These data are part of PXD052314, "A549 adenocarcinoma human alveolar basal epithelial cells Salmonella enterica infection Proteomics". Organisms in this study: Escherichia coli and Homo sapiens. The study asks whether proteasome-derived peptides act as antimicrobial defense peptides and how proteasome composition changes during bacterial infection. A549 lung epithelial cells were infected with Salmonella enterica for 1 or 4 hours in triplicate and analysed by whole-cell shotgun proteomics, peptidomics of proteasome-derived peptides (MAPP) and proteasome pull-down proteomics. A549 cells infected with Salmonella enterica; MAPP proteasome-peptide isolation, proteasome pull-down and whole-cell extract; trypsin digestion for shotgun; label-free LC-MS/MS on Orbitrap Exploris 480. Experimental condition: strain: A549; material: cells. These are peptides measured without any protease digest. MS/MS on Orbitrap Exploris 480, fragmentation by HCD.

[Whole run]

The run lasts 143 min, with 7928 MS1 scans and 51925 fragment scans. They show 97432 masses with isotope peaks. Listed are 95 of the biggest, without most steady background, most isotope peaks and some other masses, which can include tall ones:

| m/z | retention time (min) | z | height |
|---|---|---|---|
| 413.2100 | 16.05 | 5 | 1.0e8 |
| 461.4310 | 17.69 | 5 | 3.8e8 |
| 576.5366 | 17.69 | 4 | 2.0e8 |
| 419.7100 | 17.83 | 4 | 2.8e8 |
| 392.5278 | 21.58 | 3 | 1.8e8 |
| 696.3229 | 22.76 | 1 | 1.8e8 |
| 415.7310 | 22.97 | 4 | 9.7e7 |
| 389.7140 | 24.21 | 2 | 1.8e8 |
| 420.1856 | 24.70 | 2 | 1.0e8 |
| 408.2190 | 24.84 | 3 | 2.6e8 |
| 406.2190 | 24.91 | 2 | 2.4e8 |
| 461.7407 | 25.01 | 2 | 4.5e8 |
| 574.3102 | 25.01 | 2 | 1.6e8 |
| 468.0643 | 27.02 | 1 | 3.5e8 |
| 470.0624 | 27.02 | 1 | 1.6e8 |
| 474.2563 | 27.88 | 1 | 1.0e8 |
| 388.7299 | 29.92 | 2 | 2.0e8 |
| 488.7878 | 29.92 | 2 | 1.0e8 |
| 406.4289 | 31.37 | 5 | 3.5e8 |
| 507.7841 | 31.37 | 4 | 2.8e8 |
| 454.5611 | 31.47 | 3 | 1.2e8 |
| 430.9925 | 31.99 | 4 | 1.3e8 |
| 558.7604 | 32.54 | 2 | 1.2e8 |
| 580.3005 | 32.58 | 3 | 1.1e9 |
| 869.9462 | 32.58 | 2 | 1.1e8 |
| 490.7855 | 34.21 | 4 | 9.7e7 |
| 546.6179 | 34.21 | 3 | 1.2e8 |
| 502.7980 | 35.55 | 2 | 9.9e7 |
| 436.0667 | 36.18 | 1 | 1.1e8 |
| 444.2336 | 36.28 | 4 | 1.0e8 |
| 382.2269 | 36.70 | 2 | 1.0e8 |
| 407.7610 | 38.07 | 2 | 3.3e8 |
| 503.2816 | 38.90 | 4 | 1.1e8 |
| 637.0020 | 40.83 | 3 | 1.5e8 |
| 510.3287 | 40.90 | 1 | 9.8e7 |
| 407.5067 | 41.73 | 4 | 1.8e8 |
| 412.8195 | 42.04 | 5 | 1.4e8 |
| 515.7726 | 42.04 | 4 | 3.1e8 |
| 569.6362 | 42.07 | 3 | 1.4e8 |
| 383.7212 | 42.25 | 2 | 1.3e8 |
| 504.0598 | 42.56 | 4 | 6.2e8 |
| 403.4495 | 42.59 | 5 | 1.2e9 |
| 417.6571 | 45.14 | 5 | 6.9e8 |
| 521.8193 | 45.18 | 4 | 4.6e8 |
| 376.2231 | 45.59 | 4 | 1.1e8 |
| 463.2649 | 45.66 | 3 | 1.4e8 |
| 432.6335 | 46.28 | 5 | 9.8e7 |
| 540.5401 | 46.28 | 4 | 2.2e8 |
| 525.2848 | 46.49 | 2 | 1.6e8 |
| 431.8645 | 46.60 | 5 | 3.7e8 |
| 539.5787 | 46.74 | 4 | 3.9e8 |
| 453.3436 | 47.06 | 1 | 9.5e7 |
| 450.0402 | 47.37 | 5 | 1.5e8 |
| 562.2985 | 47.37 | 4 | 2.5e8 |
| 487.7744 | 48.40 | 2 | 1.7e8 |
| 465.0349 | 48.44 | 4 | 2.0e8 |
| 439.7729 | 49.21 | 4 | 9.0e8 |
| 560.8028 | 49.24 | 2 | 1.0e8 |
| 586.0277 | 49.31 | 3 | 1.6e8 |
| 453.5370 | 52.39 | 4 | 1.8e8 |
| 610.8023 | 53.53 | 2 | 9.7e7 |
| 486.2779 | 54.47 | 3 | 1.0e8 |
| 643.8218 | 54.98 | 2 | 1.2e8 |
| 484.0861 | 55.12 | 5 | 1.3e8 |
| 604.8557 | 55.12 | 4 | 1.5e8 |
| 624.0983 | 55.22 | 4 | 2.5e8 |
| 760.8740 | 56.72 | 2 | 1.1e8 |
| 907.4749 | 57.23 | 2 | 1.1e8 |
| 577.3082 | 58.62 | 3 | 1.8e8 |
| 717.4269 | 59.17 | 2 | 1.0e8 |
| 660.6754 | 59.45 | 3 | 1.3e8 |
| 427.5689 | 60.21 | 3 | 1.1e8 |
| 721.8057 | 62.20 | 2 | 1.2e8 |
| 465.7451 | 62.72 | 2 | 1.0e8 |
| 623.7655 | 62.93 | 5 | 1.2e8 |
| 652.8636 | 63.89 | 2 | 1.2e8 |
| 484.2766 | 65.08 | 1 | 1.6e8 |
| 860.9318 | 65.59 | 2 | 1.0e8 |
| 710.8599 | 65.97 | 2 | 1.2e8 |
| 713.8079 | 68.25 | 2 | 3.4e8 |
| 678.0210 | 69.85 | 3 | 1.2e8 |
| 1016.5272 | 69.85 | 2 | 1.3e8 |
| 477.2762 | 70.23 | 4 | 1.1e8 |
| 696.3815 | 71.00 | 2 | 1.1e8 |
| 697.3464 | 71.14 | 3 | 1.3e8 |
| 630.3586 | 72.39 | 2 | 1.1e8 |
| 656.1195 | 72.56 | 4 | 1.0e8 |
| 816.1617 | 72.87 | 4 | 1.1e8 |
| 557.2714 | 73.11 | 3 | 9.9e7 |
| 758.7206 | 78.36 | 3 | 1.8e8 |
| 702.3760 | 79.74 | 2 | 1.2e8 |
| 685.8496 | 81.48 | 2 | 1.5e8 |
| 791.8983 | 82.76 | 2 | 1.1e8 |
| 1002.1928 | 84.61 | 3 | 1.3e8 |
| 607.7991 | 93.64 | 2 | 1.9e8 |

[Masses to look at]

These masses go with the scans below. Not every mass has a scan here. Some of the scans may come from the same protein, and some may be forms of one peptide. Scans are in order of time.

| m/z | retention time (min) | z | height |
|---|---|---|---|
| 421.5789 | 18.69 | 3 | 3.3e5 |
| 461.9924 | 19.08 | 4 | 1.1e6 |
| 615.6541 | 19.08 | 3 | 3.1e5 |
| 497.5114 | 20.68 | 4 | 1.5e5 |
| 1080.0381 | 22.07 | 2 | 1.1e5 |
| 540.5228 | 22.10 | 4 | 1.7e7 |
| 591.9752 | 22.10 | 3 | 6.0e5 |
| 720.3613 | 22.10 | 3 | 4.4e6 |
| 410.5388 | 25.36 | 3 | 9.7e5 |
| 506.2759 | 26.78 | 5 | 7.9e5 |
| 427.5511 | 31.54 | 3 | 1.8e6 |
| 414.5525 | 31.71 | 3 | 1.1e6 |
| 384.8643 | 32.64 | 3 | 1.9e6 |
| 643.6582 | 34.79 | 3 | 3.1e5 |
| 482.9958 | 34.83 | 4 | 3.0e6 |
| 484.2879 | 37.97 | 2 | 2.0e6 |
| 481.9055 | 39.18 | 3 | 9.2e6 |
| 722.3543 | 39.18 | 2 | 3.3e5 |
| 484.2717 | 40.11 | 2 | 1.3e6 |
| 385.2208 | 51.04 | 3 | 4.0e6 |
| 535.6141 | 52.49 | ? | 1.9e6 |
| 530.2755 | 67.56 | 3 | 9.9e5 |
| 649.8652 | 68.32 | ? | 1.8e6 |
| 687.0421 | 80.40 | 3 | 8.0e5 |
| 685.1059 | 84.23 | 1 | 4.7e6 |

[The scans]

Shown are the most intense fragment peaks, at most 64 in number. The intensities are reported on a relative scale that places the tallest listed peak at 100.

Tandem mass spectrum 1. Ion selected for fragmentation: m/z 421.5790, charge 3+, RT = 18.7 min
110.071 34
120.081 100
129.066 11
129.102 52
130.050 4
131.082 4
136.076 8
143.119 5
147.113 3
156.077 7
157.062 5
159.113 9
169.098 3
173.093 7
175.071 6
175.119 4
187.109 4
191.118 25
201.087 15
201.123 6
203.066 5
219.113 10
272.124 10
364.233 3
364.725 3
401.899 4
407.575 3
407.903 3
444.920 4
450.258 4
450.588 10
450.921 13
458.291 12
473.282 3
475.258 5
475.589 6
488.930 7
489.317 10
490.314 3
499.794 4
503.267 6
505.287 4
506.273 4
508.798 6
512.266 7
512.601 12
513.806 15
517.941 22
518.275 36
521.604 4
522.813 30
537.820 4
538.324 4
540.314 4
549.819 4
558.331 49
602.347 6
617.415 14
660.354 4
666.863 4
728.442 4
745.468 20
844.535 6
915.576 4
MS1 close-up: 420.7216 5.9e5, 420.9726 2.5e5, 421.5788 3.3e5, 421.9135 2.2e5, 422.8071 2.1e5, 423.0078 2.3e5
Suggested sequence: FAEAVQKSRKV, secure, 99%
Peaks accounted for: 120.081 -> immonium F | 558.331 -> y10++ | 522.813 -> y9++ | 191.118 -> a2 | 745.468 -> y6 | 513.806 -> y9-H2O++ | 201.087 -> AE internal | 617.415 -> y5 | 458.291 -> y8++ | 219.113 -> b2 | 272.124 -> AEA internal | 489.317 -> y4 | 173.093 -> AE-CO internal | 844.535 -> y7 | 915.576 -> y8 | 549.819 -> y10-NH3++ | 728.442 -> y6-NH3 | 364.725 -> y6-NH3++ | 364.233 -> y6-H2O++

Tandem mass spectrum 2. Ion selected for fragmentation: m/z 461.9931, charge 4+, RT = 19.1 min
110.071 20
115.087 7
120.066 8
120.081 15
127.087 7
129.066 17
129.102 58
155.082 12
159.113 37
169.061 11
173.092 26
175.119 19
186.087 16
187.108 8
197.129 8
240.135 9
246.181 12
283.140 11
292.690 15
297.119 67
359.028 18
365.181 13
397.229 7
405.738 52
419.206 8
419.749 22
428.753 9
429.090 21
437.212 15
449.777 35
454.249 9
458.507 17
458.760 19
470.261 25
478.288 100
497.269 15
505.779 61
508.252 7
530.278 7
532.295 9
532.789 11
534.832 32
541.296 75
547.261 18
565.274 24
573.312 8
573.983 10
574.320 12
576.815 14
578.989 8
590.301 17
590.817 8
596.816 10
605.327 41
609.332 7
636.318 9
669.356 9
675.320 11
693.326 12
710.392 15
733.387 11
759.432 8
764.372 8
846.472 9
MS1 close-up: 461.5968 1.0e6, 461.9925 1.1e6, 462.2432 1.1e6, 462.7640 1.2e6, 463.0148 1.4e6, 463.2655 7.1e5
Suggested sequence: AGPGPGAGAGAAAEPEPRRR, secure, 99%
Peaks accounted for: 541.296 -> y9++ | 505.779 -> y8++ | 405.738 -> y6++ | 605.327 -> y11++ | 470.261 -> y7++ | 565.274 -> b8 | 175.119 -> y1 | 547.261 -> b8-H2O | 129.066 -> b2 | 186.087 -> GAG internal | 292.690 -> y4++ | 437.212 -> b6 | 497.269 -> y8-NH3++ | 576.815 -> y10++ | 155.082 -> GP internal | 693.326 -> b10 | 283.140 -> b4 | 532.789 -> y9-NH3++ | 733.387 -> y15++ | 675.320 -> b10-H2O | 596.816 -> y11-NH3++ | 669.356 -> y13++ | 532.295 -> y9-H2O++ | 636.318 -> b9 | 419.206 -> b6-H2O | 764.372 -> b11 | 397.229 -> y6-NH3++ | 508.252 -> b7 | 127.087 -> GP-CO internal

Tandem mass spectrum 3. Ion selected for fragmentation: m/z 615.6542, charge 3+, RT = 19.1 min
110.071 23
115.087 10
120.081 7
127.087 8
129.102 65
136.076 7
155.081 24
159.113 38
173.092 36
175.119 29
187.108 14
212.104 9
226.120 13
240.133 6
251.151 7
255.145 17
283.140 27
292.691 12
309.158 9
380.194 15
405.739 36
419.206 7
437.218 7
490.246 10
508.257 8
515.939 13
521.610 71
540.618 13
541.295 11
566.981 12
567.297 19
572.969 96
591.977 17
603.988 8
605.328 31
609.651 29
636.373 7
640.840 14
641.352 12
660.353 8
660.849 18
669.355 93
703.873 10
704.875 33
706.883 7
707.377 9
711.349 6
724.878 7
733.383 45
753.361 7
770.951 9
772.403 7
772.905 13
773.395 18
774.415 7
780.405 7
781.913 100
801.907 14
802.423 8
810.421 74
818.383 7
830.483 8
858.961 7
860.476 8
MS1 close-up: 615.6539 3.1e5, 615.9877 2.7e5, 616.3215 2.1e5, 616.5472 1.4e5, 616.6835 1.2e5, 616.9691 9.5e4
Same neutral mass as scan 2, in a different charge state and at about the same time. Shared peaks include scan 2's b7, y1, y4++, y6++, y9++, y11++, y13++ and y15++.
Suggested sequence: AGPGPGAGAGAAAEPEPRRR, secure, 99%
Peaks accounted for: 781.913 -> y16++ | 572.969 -> y18+++ | 669.355 -> y13++ | 810.421 -> y17++ | 733.383 -> y15++ | 405.739 -> y6++ | 704.875 -> y14++ | 605.328 -> y11++ | 609.651 -> parent-H2O+++ | 175.119 -> y1 | 283.140 -> b4 | 155.081 -> GP internal | 660.849 -> y13-NH3++ | 773.395 -> y16-NH3++ | 255.145 -> a4 | 591.977 -> y19+++ | 380.194 -> b5 | 801.907 -> y17-NH3++ | 640.840 -> y12++ | 226.120 -> b3 | 772.905 -> y16-H2O++ | 540.618 -> y17+++ | 292.691 -> y4++ | 541.295 -> y9++ | 490.246 -> b7-H2O | 309.158 -> GPGP internal | 212.104 -> GPG internal | 127.087 -> GP-CO internal | 660.353 -> y13-H2O++ | 508.257 -> b7 | 419.206 -> b6-H2O | 858.961 -> y18++ | 724.878 -> y15-NH3++ | 437.218 -> b6

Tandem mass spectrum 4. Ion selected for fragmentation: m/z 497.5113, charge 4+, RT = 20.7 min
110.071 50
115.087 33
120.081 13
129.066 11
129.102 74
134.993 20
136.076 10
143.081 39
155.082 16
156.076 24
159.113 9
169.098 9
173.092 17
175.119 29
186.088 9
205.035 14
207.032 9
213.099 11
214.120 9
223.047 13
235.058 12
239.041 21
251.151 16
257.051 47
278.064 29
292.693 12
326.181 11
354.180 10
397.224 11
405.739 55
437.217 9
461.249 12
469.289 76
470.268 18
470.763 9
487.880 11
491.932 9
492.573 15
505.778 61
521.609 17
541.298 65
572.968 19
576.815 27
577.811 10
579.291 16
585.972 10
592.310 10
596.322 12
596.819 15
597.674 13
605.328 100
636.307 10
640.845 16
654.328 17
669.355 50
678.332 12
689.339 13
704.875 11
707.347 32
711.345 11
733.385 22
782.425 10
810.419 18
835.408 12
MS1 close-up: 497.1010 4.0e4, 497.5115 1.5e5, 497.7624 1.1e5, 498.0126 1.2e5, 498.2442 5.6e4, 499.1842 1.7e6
Compared with scan 2, the neutral mass is about 142.07 Da heavier. Recurring here: scan 2's y4++, y6++, y8++, y9++, y10++, y11++, y13++ and y15++. Moved by the same mass: that scan's b6 to 579.291 (b8 here), b8 to 707.347 (b10 here), b10 to 835.408 (b12 here).
Suggested sequence: AAAGPGPGAGAGAAAEPEPRRR, secure, 99%
Peaks accounted for: 605.328 -> y11++ | 541.298 -> y9++ | 505.778 -> y8++ | 405.739 -> y6++ | 669.355 -> y13++ | 143.081 -> b2 | 115.087 -> a2 | 707.347 -> b10 | 175.119 -> y1 | 576.815 -> y10++ | 733.385 -> y15++ | 572.968 -> y18+++ | 810.419 -> y17++ | 521.609 -> y16+++ | 640.845 -> y12++ | 155.082 -> GP internal | 579.291 -> b8 | 596.819 -> y11-NH3++ | 689.339 -> b10-H2O | 461.249 -> y7-H2O++ | 835.408 -> b12 | 596.322 -> y11-H2O++ | 292.693 -> y4++ | 397.224 -> y6-NH3++ | 704.875 -> y14++ | 129.066 -> AG internal | 354.180 -> PGAGA internal | 214.120 -> b3 | 186.088 -> GAG internal | 437.217 -> PGPGAG internal

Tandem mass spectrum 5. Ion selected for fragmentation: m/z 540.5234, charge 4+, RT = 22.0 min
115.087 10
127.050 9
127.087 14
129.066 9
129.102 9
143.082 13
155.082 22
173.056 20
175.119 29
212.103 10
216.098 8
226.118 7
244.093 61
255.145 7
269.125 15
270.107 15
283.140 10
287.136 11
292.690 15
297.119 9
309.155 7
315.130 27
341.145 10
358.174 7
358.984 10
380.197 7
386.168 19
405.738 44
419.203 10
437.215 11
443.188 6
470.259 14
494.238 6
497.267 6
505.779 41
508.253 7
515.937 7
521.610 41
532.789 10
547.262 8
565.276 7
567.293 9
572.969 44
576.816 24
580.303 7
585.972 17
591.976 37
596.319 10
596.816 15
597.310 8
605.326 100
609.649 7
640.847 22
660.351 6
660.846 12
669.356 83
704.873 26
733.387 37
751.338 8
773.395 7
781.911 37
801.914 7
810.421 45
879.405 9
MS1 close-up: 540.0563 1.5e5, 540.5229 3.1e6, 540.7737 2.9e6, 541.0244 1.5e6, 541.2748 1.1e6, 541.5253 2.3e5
Compared with scan 4, this peptide measures about 172.05 Da heavier. Recurring here: scan 4's y11++, y12++, y13++, y14++, y15++, y16+++, y17++ and y18+++. Moved by the same mass: scan 4's b2 to 315.130 (b4 here), b3 to 386.168 (b5 here), b8 to 751.338 (b10 here).
Suggested sequence: GDAAAGPGPGAGAGAAAEPEPRRR, secure, 99%
Peaks accounted for: 605.326 -> y11++ | 669.356 -> y13++ | 244.093 -> b3 | 810.421 -> y17++ | 405.738 -> y6++ | 572.969 -> y18+++ | 521.610 -> y16+++ | 505.779 -> y8++ | 591.976 -> y19+++ | 781.911 -> y16++ | 733.387 -> y15++ | 175.119 -> y1 | 315.130 -> b4 | 704.873 -> y14++ | 576.816 -> y10++ | 640.847 -> y12++ | 155.082 -> GP internal | 173.056 -> b2 | 386.168 -> b5 | 596.816 -> y11-NH3++ | 292.690 -> y4++ | 127.087 -> GP-CO internal | 470.259 -> y7++ | 143.082 -> AA internal | 660.846 -> y13-NH3++ | 287.136 -> a4 | 437.215 -> PGPGAG internal | 115.087 -> AA-CO internal | 283.140 -> AGPG internal | 212.103 -> GPG internal | 596.319 -> y11-H2O++ | 532.789 -> y9-NH3++ | 129.066 -> AG internal | 297.119 -> b4-H2O | 216.098 -> a3 | 751.338 -> b10 | 358.174 -> a5 | 309.155 -> GPGP internal | 226.118 -> AGP internal | 801.914 -> y17-NH3++ | 773.395 -> y16-NH3++ | 497.267 -> y8-NH3++ | 443.188 -> b6 | 660.351 -> y13-H2O++

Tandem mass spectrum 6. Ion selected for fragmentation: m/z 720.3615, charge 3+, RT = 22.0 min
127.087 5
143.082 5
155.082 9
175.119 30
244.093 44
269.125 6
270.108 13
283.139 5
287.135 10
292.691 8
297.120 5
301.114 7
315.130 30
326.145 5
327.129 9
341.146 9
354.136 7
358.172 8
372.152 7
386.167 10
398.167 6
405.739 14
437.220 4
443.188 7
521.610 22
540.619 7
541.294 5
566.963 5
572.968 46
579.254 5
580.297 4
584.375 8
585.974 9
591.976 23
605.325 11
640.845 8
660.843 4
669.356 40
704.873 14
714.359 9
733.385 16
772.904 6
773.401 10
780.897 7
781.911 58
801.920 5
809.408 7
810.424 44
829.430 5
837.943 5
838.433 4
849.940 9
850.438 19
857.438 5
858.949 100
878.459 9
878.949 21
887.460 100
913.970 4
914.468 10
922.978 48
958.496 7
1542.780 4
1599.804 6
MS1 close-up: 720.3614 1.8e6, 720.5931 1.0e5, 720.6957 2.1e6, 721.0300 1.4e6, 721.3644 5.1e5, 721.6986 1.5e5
The same neutral mass as scan 5, at another charge and at about the same time. Shared peaks include that scan's y6++, y11++, y12++, y13++, y14++, y15++, y16++ and y17++.
Suggested sequence: GDAAAGPGPGAGAGAAAEPEPRRR, secure, 99%
Peaks accounted for: 887.460 -> y19++ | 858.949 -> y18++ | 781.911 -> y16++ | 922.978 -> y20++ | 244.093 -> b3 | 810.424 -> y17++ | 669.356 -> y13++ | 175.119 -> y1 | 315.130 -> b4 | 878.949 -> y19-NH3++ | 850.438 -> y18-NH3++ | 733.385 -> y15++ | 704.873 -> y14++ | 405.739 -> y6++ | 605.325 -> y11++ | 773.401 -> y16-NH3++ | 386.167 -> b5 | 914.468 -> y20-NH3++ | 287.135 -> a4 | 878.459 -> y19-H2O++ | 155.082 -> GP internal | 714.359 -> parent-H2O+++ | 849.940 -> y18-H2O++ | 640.845 -> y12++ | 358.172 -> a5 | 292.691 -> y4++ | 584.375 -> y4 | 443.188 -> b6 | 958.496 -> y21++ | 772.904 -> y16-H2O++ | 143.082 -> AA internal | 127.087 -> GP-CO internal | 541.294 -> y9++ | 283.139 -> AGPG internal | 297.120 -> b4-H2O | 579.254 -> b8-H2O | 660.843 -> y13-NH3++ | 913.970 -> y20-H2O++

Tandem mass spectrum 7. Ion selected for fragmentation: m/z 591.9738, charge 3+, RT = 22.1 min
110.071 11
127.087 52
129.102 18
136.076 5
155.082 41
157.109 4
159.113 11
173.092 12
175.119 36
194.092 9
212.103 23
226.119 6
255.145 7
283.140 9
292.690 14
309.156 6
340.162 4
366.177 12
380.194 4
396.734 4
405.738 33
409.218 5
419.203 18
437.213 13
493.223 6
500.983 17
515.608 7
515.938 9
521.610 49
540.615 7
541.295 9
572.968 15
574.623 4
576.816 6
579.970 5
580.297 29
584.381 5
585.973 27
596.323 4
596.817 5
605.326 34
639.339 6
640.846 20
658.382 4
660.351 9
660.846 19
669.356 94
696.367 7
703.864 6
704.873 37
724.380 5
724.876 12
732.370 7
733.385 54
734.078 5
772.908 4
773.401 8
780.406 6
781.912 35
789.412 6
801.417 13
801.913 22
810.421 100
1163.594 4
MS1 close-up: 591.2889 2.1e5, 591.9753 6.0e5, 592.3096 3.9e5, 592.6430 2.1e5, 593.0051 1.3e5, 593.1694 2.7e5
Relative to scan 3, the neutral mass is about 71.04 Da lighter. Recurring here: that scan's y12++, y13++, y14++, y15++, y16++, y17++, y17+++ and y18+++. Shifted by that mass: that scan's b3 to 155.082 (b2 here), b4 to 212.103 (b3 here), b5 to 309.156 (b4 here), b6 to 366.177 (b5 here), b7 to 437.213 (b6 here).
Suggested sequence: GPGPGAGAGAAAEPEPRRR, secure, 99%
Peaks accounted for: 810.421 -> y17++ | 669.356 -> y13++ | 733.385 -> y15++ | 127.087 -> a2 | 521.610 -> y16+++ | 155.082 -> b2 | 704.873 -> y14++ | 175.119 -> y1 | 781.912 -> y16++ | 605.326 -> y11++ | 405.738 -> y6++ | 585.973 -> parent-H2O+++ | 212.103 -> b3 | 801.913 -> y17-NH3++ | 640.846 -> y12++ | 660.846 -> y13-NH3++ | 419.203 -> b6-H2O | 572.968 -> y18+++ | 292.690 -> y4++ | 801.417 -> y17-H2O++ | 437.213 -> b6 | 724.876 -> y15-NH3++ | 366.177 -> b5 | 660.351 -> y13-H2O++ | 283.140 -> GPGA internal | 541.295 -> y9++ | 194.092 -> b3-H2O | 773.401 -> y16-NH3++ | 540.615 -> y17+++ | 696.367 -> y14-NH3++ | 309.156 -> b4 | 226.119 -> PGA internal | 576.816 -> y10++ | 596.817 -> y11-NH3++ | 409.218 -> a6 | 724.380 -> y15-H2O++ | 157.109 -> y1-H2O | 596.323 -> y11-H2O++ | 772.908 -> y16-H2O++ | 396.734 -> y6-H2O++ | 380.194 -> PGPGA internal

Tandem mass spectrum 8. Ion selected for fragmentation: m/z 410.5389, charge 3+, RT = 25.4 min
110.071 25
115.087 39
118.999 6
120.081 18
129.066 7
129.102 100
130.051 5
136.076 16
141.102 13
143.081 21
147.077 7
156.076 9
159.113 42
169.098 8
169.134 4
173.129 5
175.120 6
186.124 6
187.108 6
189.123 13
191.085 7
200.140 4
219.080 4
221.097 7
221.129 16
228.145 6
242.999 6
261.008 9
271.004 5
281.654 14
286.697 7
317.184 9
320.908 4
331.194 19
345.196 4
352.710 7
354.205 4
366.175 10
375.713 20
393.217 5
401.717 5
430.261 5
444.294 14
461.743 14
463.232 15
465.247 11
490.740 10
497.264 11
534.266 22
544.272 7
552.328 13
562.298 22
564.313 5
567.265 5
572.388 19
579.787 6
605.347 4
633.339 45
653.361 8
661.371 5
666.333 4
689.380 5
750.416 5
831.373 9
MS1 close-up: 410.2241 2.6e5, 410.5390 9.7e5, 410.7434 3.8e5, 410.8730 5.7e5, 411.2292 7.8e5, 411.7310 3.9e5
Suggested sequence: AAGAKTYKMSMA, secure, 99%
Peaks accounted for: 115.087 -> a2 | 143.081 -> b2 | 136.076 -> immonium Y | 461.743 -> b9++ | 831.373 -> y7 | 544.272 -> y10++ | 221.097 -> y2 | 579.787 -> y11++ | 567.265 -> y5

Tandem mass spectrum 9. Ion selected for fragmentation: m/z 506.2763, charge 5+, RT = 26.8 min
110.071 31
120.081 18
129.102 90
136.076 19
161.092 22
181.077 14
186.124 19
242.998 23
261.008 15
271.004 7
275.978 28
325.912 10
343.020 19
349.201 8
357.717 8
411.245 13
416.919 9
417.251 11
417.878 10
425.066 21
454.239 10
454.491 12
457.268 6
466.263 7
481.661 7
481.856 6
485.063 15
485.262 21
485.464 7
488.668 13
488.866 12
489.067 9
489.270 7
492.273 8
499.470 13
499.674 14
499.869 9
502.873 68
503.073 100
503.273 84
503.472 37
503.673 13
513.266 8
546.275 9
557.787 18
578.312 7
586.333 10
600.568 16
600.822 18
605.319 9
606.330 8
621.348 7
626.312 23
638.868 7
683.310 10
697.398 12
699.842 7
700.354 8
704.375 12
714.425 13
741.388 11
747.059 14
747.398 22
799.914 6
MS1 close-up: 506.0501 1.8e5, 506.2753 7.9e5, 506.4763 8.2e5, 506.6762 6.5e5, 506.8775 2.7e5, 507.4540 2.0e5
Suggested sequence: KSRKVDSKSLFHYRQYSAGKAA, probable, 90%
Peaks accounted for: 503.073 -> parent-NH3^5 13C | 503.273 -> parent-NH3^5 13C2 | 502.873 -> parent-NH3^5 | 503.472 -> parent-NH3^5 13C3 | 110.071 -> immonium H | 626.312 -> y11++ | 747.398 -> y13-H2O++ | 161.092 -> y2 | 136.076 -> immonium Y | 120.081 -> immonium F | 557.787 -> y10++ | 747.059 -> b19+++ | 714.425 -> b6 | 697.398 -> b6-NH3 | 704.375 -> b17+++ | 417.251 -> y5 | 417.878 -> y11+++ | 605.319 -> y16+++ | 357.717 -> b6++ | 349.201 -> b6-NH3++ | 699.842 -> y12++ | 638.868 -> b11++ | 799.914 -> y14++

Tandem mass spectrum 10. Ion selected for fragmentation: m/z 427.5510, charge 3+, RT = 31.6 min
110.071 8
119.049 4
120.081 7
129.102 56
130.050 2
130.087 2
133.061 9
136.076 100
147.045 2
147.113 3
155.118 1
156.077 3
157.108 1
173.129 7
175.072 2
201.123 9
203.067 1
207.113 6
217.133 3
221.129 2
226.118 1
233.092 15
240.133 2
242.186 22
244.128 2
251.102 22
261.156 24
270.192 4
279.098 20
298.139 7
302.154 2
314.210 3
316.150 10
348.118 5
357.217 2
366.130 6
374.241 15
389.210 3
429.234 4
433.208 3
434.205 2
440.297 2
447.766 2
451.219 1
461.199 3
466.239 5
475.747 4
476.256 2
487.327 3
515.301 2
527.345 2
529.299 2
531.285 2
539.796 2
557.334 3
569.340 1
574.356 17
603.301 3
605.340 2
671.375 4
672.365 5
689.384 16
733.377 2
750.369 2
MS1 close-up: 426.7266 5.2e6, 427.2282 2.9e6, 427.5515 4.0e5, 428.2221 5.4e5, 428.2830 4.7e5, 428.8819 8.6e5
Suggested sequence: DSKSLFHYRQ, favoured, 80% or other, outside chance, 20%
Peaks accounted for: 136.076 -> immonium Y | 110.071 -> immonium H | 120.081 -> immonium F | 466.239 -> y3 | 475.747 -> y7++ | 603.301 -> y4 | 389.210 -> y9+++ | 175.072 -> a2 | 750.369 -> y5 | 130.050 -> y1-NH3 | 539.796 -> y8++ | 302.154 -> y4++ | 203.067 -> b2

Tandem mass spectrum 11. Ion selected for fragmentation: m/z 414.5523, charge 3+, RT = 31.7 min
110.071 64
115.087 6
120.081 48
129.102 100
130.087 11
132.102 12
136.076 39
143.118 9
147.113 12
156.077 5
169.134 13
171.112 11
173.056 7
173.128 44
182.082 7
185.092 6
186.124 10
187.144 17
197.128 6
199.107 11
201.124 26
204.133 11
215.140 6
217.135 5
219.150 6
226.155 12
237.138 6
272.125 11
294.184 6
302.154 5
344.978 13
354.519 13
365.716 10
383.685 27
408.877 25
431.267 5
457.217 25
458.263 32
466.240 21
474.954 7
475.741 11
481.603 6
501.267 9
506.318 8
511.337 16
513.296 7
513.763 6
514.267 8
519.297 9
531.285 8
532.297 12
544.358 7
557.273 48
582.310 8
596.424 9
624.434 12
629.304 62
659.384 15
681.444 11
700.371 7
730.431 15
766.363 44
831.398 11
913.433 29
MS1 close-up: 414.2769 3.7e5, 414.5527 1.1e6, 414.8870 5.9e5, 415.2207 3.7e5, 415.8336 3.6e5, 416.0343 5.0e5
Suggested sequence: KSLFHYRQY, secure, 99%
Peaks accounted for: 110.071 -> immonium H | 629.304 -> y4 | 120.081 -> immonium F | 557.273 -> y8++ | 173.128 -> SL-CO internal | 766.363 -> y5 | 136.076 -> immonium Y | 913.433 -> y6 | 383.685 -> y5++ | 201.124 -> SL internal | 408.877 -> parent-NH3+++ | 457.217 -> y6++ | 466.240 -> y3 | 199.107 -> b2-NH3 | 514.267 -> y7++ 13C | 182.082 -> y1 | 513.763 -> y7++

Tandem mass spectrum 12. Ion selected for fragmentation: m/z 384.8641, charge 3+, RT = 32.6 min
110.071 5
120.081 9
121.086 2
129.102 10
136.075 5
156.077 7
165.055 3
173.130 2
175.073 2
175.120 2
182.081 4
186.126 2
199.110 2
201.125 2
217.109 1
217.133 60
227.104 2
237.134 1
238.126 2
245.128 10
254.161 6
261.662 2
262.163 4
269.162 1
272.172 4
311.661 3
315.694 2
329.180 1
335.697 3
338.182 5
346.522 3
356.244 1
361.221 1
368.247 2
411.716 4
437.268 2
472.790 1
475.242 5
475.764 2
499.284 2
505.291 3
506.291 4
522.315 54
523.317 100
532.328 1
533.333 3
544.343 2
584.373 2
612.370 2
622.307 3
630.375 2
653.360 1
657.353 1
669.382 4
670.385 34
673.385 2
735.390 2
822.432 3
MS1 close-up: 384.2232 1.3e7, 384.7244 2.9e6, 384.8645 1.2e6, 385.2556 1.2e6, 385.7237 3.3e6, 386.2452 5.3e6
Suggested sequence: DSKSLFHYR, probable, 90%
Peaks accounted for: 120.081 -> immonium F | 110.071 -> immonium H | 338.182 -> y2 | 136.075 -> immonium Y | 475.242 -> y3 | 411.716 -> y6++ | 622.307 -> y4 | 346.522 -> y8+++ | 822.432 -> y6 | 311.661 -> y4++ | 475.764 -> y7++ | 238.126 -> y3++ | 175.073 -> a2 | 175.120 -> y1 | 121.086 -> immonium F 13C | 735.390 -> y5

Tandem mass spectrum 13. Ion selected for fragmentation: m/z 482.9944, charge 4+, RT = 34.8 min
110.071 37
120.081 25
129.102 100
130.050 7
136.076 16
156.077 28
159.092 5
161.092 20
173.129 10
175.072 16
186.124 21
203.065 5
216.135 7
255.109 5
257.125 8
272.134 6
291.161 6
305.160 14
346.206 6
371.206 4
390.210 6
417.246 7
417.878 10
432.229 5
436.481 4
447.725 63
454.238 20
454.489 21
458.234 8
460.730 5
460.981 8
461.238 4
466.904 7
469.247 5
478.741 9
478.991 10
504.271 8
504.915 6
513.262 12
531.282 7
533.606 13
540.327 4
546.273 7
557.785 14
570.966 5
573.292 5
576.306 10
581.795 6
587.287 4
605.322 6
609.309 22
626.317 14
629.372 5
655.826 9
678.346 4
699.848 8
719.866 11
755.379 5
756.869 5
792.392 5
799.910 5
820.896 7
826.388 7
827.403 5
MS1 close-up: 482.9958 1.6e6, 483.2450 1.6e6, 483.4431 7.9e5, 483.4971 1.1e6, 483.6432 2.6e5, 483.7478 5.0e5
Against scan 9, the neutral mass is about 598.40 Da lighter. The peaks in common include that scan's y2, y5, y10++, y11++, y11+++, y12++, y14++ and y16+++. Shifted by that mass, divided by the ion's charge: scan 9's b17+++ to 504.915 (b12+++ here).
Suggested sequence: DSKSLFHYRQYSAGKAA, secure, 99%
Peaks accounted for: 110.071 -> immonium H | 120.081 -> immonium F | 454.489 -> y16++++ 13C | 161.092 -> y2 | 454.238 -> y16++++ | 175.072 -> a2 | 136.076 -> immonium Y | 557.785 -> y10++ | 626.317 -> y11++ | 533.606 -> y14+++ | 513.262 -> b5-H2O | 478.991 -> parent-NH3++++ 13C | 576.306 -> y15+++ | 417.878 -> y11+++ | 478.741 -> parent-NH3++++ | 504.271 -> y6 | 699.848 -> y12++ | 417.246 -> y5 | 466.904 -> y12+++ | 820.896 -> b14++ | 531.282 -> b5 | 605.322 -> y16+++ | 346.206 -> y4 | 504.915 -> b12+++ | 756.869 -> b12++ | 203.065 -> b2 | 799.910 -> y14++ | 792.392 -> b13++ | 678.346 -> b6

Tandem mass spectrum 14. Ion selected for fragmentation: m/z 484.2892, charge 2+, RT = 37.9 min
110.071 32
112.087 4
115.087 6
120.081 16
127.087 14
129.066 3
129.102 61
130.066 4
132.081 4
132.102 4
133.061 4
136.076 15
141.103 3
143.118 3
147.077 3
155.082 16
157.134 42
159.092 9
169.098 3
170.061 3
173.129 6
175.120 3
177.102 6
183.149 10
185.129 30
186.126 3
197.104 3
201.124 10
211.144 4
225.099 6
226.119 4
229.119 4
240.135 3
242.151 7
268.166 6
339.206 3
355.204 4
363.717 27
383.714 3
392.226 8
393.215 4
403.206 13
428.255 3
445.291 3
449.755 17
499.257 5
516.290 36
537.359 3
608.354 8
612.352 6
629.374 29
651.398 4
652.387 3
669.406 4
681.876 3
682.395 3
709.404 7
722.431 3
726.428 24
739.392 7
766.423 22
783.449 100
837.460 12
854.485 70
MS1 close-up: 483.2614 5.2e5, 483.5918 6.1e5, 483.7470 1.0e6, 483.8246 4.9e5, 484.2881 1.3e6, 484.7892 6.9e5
Suggested sequence: IAGPLLRNN, secure, 99%
Peaks accounted for: 783.449 -> y7 | 854.485 -> y8 | 157.134 -> a2 | 516.290 -> y4 | 185.129 -> b2 | 629.374 -> y5 | 363.717 -> y6++ | 726.428 -> y6 | 766.423 -> y7-NH3 | 155.082 -> GP internal | 127.087 -> GP-CO internal | 403.206 -> y3 | 837.460 -> y8-NH3 | 183.149 -> PL-CO internal | 392.226 -> y7++ | 242.151 -> b3 | 709.404 -> y6-NH3 | 268.166 -> GPL internal | 612.352 -> y5-NH3 | 355.204 -> y6-NH3++ | 226.119 -> AGP internal | 211.144 -> PL internal | 133.061 -> y1 | 112.087 -> immonium R-NH3 | 383.714 -> y7-NH3++ | 339.206 -> b4 | 129.066 -> AG internal

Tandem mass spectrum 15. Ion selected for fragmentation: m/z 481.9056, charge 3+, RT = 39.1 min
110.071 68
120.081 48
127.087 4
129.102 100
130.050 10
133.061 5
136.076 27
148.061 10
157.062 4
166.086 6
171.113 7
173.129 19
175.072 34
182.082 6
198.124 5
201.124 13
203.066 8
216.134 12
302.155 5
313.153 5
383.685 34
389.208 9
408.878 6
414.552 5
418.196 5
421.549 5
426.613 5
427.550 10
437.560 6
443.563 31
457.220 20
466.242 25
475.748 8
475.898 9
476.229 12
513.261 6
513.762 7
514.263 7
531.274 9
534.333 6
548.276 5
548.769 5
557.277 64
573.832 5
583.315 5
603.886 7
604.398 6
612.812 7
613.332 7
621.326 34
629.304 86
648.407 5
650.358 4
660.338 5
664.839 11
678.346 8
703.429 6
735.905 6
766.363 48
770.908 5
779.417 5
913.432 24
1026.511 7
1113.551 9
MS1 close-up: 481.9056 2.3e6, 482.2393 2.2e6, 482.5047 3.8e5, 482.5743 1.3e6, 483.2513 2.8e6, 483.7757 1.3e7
Compared with scan 11, the neutral mass is about 202.06 Da heavier. Recurring here: that scan's y3, y4, y5, y5++, y6, y6++, y7++ and y8++.
Suggested sequence: DSKSLFHYRQY, secure, 99%
Peaks accounted for: 629.304 -> y4 | 110.071 -> immonium H | 557.277 -> y8++ | 120.081 -> immonium F | 766.363 -> y5 | 621.326 -> y9++ | 175.072 -> a2 | 383.685 -> y5++ | 443.563 -> y10+++ | 136.076 -> immonium Y | 466.242 -> y3 | 913.432 -> y6 | 457.220 -> y6++ | 173.129 -> SL-CO internal | 201.124 -> SL internal | 216.134 -> SK internal | 476.229 -> parent-NH3+++ | 664.839 -> y10++ | 1113.551 -> y8 | 475.898 -> parent-H2O+++ | 531.274 -> b5 | 678.346 -> b6 | 203.066 -> b2 | 1026.511 -> y7 | 514.263 -> y7++ 13C | 612.812 -> y9-NH3++ | 513.762 -> y7++ | 166.086 -> b3++ | 513.261 -> b5-H2O | 182.082 -> y1 | 198.124 -> SK-H2O internal | 660.338 -> b6-H2O | 548.276 -> y8-H2O++ | 418.196 -> b4 | 313.153 -> b3-H2O | 414.552 -> y9+++ | 548.769 -> y8-NH3++

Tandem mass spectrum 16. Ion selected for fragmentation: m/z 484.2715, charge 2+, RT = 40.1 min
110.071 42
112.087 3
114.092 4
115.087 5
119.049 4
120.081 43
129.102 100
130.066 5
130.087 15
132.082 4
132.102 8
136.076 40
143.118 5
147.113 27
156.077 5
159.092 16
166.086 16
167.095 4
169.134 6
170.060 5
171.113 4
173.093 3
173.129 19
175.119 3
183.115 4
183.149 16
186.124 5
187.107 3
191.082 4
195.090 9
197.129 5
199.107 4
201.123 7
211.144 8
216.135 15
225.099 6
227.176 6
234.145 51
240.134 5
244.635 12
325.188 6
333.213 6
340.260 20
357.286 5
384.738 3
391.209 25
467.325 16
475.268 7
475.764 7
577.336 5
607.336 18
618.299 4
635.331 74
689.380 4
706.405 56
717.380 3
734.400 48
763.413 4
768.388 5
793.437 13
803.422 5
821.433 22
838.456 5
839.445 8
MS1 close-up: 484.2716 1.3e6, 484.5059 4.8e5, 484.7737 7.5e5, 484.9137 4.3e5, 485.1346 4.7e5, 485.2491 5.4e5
Suggested sequence: RSFPFVSK, secure, 99%
Peaks accounted for: 129.102 -> y1-H2O | 635.331 -> b5 | 706.405 -> a6 | 234.145 -> y2 | 734.400 -> b6 | 120.081 -> immonium F | 147.113 -> y1 | 391.209 -> b3 | 821.433 -> b7 | 607.336 -> a5 | 216.135 -> y2-H2O | 130.087 -> y1-NH3 | 793.437 -> a7 | 244.635 -> b4++ | 475.764 -> parent-NH3++ | 475.268 -> parent-H2O++ | 333.213 -> y3 | 803.422 -> b7-H2O | 577.336 -> y5 | 618.299 -> b5-NH3 | 112.087 -> immonium R-NH3 | 187.107 -> VS internal

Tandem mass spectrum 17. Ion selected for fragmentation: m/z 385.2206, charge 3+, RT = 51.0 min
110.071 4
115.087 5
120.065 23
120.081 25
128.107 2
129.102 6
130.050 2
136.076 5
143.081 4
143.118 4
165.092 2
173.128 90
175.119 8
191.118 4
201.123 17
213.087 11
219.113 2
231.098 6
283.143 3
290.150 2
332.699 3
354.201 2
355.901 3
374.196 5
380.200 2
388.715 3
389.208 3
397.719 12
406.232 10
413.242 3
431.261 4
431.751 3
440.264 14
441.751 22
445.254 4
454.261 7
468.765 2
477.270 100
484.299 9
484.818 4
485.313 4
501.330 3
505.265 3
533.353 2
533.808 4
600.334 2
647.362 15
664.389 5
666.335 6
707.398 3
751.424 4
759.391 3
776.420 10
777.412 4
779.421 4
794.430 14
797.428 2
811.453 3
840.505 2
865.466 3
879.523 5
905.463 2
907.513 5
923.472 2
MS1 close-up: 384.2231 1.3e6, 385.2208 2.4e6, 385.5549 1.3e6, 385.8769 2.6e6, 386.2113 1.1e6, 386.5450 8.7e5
Suggested sequence: SLAAFYGRLR, secure, 99%
Peaks accounted for: 477.270 -> y8++ | 173.128 -> a2 | 120.081 -> immonium F | 441.751 -> y7++ | 201.123 -> b2 | 647.362 -> y5-NH3 | 794.430 -> y6-NH3 | 397.719 -> y6-NH3++ | 406.232 -> y6++ | 484.299 -> y4-NH3 | 175.119 -> y1 | 115.087 -> AA-CO internal | 664.389 -> y5 | 136.076 -> immonium Y | 533.808 -> y9++ | 143.081 -> AA internal | 191.118 -> AF-CO internal | 332.699 -> y5++ | 811.453 -> y6 | 501.330 -> y4 | 865.466 -> y7-NH3 | 290.150 -> AAF internal | 219.113 -> AF internal

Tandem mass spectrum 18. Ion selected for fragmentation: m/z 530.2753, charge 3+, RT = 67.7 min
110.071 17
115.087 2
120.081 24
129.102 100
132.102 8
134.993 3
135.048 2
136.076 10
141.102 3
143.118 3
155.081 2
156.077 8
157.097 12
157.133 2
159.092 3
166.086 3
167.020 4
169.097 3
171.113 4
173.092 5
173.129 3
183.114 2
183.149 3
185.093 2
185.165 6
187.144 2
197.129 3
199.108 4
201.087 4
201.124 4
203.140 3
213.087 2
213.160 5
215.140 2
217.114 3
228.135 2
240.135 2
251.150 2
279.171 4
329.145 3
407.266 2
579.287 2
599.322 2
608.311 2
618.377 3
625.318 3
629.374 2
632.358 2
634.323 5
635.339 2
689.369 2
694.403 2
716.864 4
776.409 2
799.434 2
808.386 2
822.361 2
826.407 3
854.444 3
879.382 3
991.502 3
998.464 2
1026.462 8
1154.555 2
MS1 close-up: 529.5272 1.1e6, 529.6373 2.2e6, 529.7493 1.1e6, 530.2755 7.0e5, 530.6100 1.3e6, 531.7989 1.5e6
Suggested sequence: GVAEQLHNEGFKLF, secure, 99%
Peaks accounted for: 129.102 -> a2 | 120.081 -> immonium F | 110.071 -> immonium H | 157.097 -> b2 | 173.092 -> AE-CO internal | 201.087 -> AE internal | 171.113 -> VA internal | 716.864 -> y12++ | 279.171 -> y2 | 166.086 -> y1 | 329.145 -> AEQ internal | 143.118 -> VA-CO internal | 991.502 -> y8 | 854.444 -> y7 | 228.135 -> b3 | 608.311 -> y10-NH3++ | 251.150 -> LH internal | 407.266 -> y3

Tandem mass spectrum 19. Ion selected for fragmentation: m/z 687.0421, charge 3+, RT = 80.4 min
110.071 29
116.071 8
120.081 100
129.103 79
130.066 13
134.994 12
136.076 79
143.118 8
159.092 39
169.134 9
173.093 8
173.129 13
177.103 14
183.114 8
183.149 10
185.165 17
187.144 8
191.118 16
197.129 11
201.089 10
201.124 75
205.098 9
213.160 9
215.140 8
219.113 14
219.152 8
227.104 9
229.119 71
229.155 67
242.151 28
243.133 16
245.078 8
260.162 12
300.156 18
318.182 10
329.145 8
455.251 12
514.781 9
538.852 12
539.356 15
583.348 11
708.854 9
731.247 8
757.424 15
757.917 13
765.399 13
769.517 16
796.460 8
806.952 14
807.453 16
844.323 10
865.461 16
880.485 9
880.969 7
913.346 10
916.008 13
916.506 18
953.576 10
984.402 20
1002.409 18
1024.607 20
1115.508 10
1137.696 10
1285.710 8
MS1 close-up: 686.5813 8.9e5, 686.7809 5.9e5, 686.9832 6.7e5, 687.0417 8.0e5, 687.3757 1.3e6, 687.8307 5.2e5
Suggested sequence: VEAFVNDFLAEKLKPEPI, secure, 99%
Peaks accounted for: 120.081 -> immonium F | 201.124 -> a2 | 229.119 -> b2 | 229.155 -> y2 | 1024.607 -> y9 | 300.156 -> b3 | 916.506 -> y16++ 13C | 807.453 -> y14++ 13C | 757.424 -> y13++ | 806.952 -> y14++ | 916.008 -> y16++ | 455.251 -> y4 | 583.348 -> y5 | 953.576 -> y8 | 1137.696 -> y10 | 318.182 -> AFV internal | 880.485 -> y15++ | 329.145 -> VND internal

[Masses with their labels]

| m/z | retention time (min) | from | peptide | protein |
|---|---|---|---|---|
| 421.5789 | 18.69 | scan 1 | FAEAVQKSRKV | CPS1 |
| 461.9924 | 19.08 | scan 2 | AGPGPGAGAGAAAEPEPRRR | NXN |
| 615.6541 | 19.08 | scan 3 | AGPGPGAGAGAAAEPEPRRR | NXN |
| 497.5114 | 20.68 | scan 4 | AAAGPGPGAGAGAAAEPEPRRR | NXN |
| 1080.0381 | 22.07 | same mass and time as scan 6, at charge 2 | GDAAAGPGPGAGAGAAAEPEPRRR | NXN |
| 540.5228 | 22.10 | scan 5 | GDAAAGPGPGAGAGAAAEPEPRRR | NXN |
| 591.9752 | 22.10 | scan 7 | GPGPGAGAGAAAEPEPRRR | NXN |
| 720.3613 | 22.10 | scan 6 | GDAAAGPGPGAGAGAAAEPEPRRR | NXN |
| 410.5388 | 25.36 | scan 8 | AAGAKTYKMSMA | CPS1 |
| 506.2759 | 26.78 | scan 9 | KSRKVDSKSLFHYRQYSAGKAA | CPS1 |
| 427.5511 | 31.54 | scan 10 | DSKSLFHYRQ (uncertain) | CPS1, if the peptide is right |
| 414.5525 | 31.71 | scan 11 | KSLFHYRQY | CPS1 |
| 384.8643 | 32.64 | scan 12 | DSKSLFHYR | CPS1 |
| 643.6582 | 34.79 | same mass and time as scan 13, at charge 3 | DSKSLFHYRQYSAGKAA | CPS1 |
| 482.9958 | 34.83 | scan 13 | DSKSLFHYRQYSAGKAA | CPS1 |
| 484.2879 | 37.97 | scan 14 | IAGPLLRNN | NXN |
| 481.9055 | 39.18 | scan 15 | DSKSLFHYRQY | CPS1 |
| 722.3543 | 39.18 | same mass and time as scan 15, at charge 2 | DSKSLFHYRQY | CPS1 |
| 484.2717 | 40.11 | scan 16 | RSFPFVSK | CPS1 (or a close relative) |
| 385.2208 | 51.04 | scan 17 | SLAAFYGRLR | NXN |
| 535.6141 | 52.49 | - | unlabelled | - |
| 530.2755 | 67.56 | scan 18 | GVAEQLHNEGFKLF | CPS1 |
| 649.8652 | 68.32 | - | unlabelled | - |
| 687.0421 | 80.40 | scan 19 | VEAFVNDFLAEKLKPEPI | NXN |
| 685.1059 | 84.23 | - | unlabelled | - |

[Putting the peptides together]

- Scans 1, 8, 9, 11, 12, 13, 15, 16 and 18: 9 peptides of Carbamoyl-phosphate synthase [ammonia], mitochondrial (CPS1, P31327). These scans cover residues 303-314, 1262-1269, 1376-1389 and 1473-1500 of its 1500 residues. 1 of the peptides could also come from a close relative. Scan 10 may belong here too.
- Scans 2, 3, 4, 5, 6, 7, 14, 17 and 19: 7 peptides of Nucleoredoxin (NXN, Q6DKJ4). These scans cover residues 52-85, 174-182 and 418-435 of its 435 residues.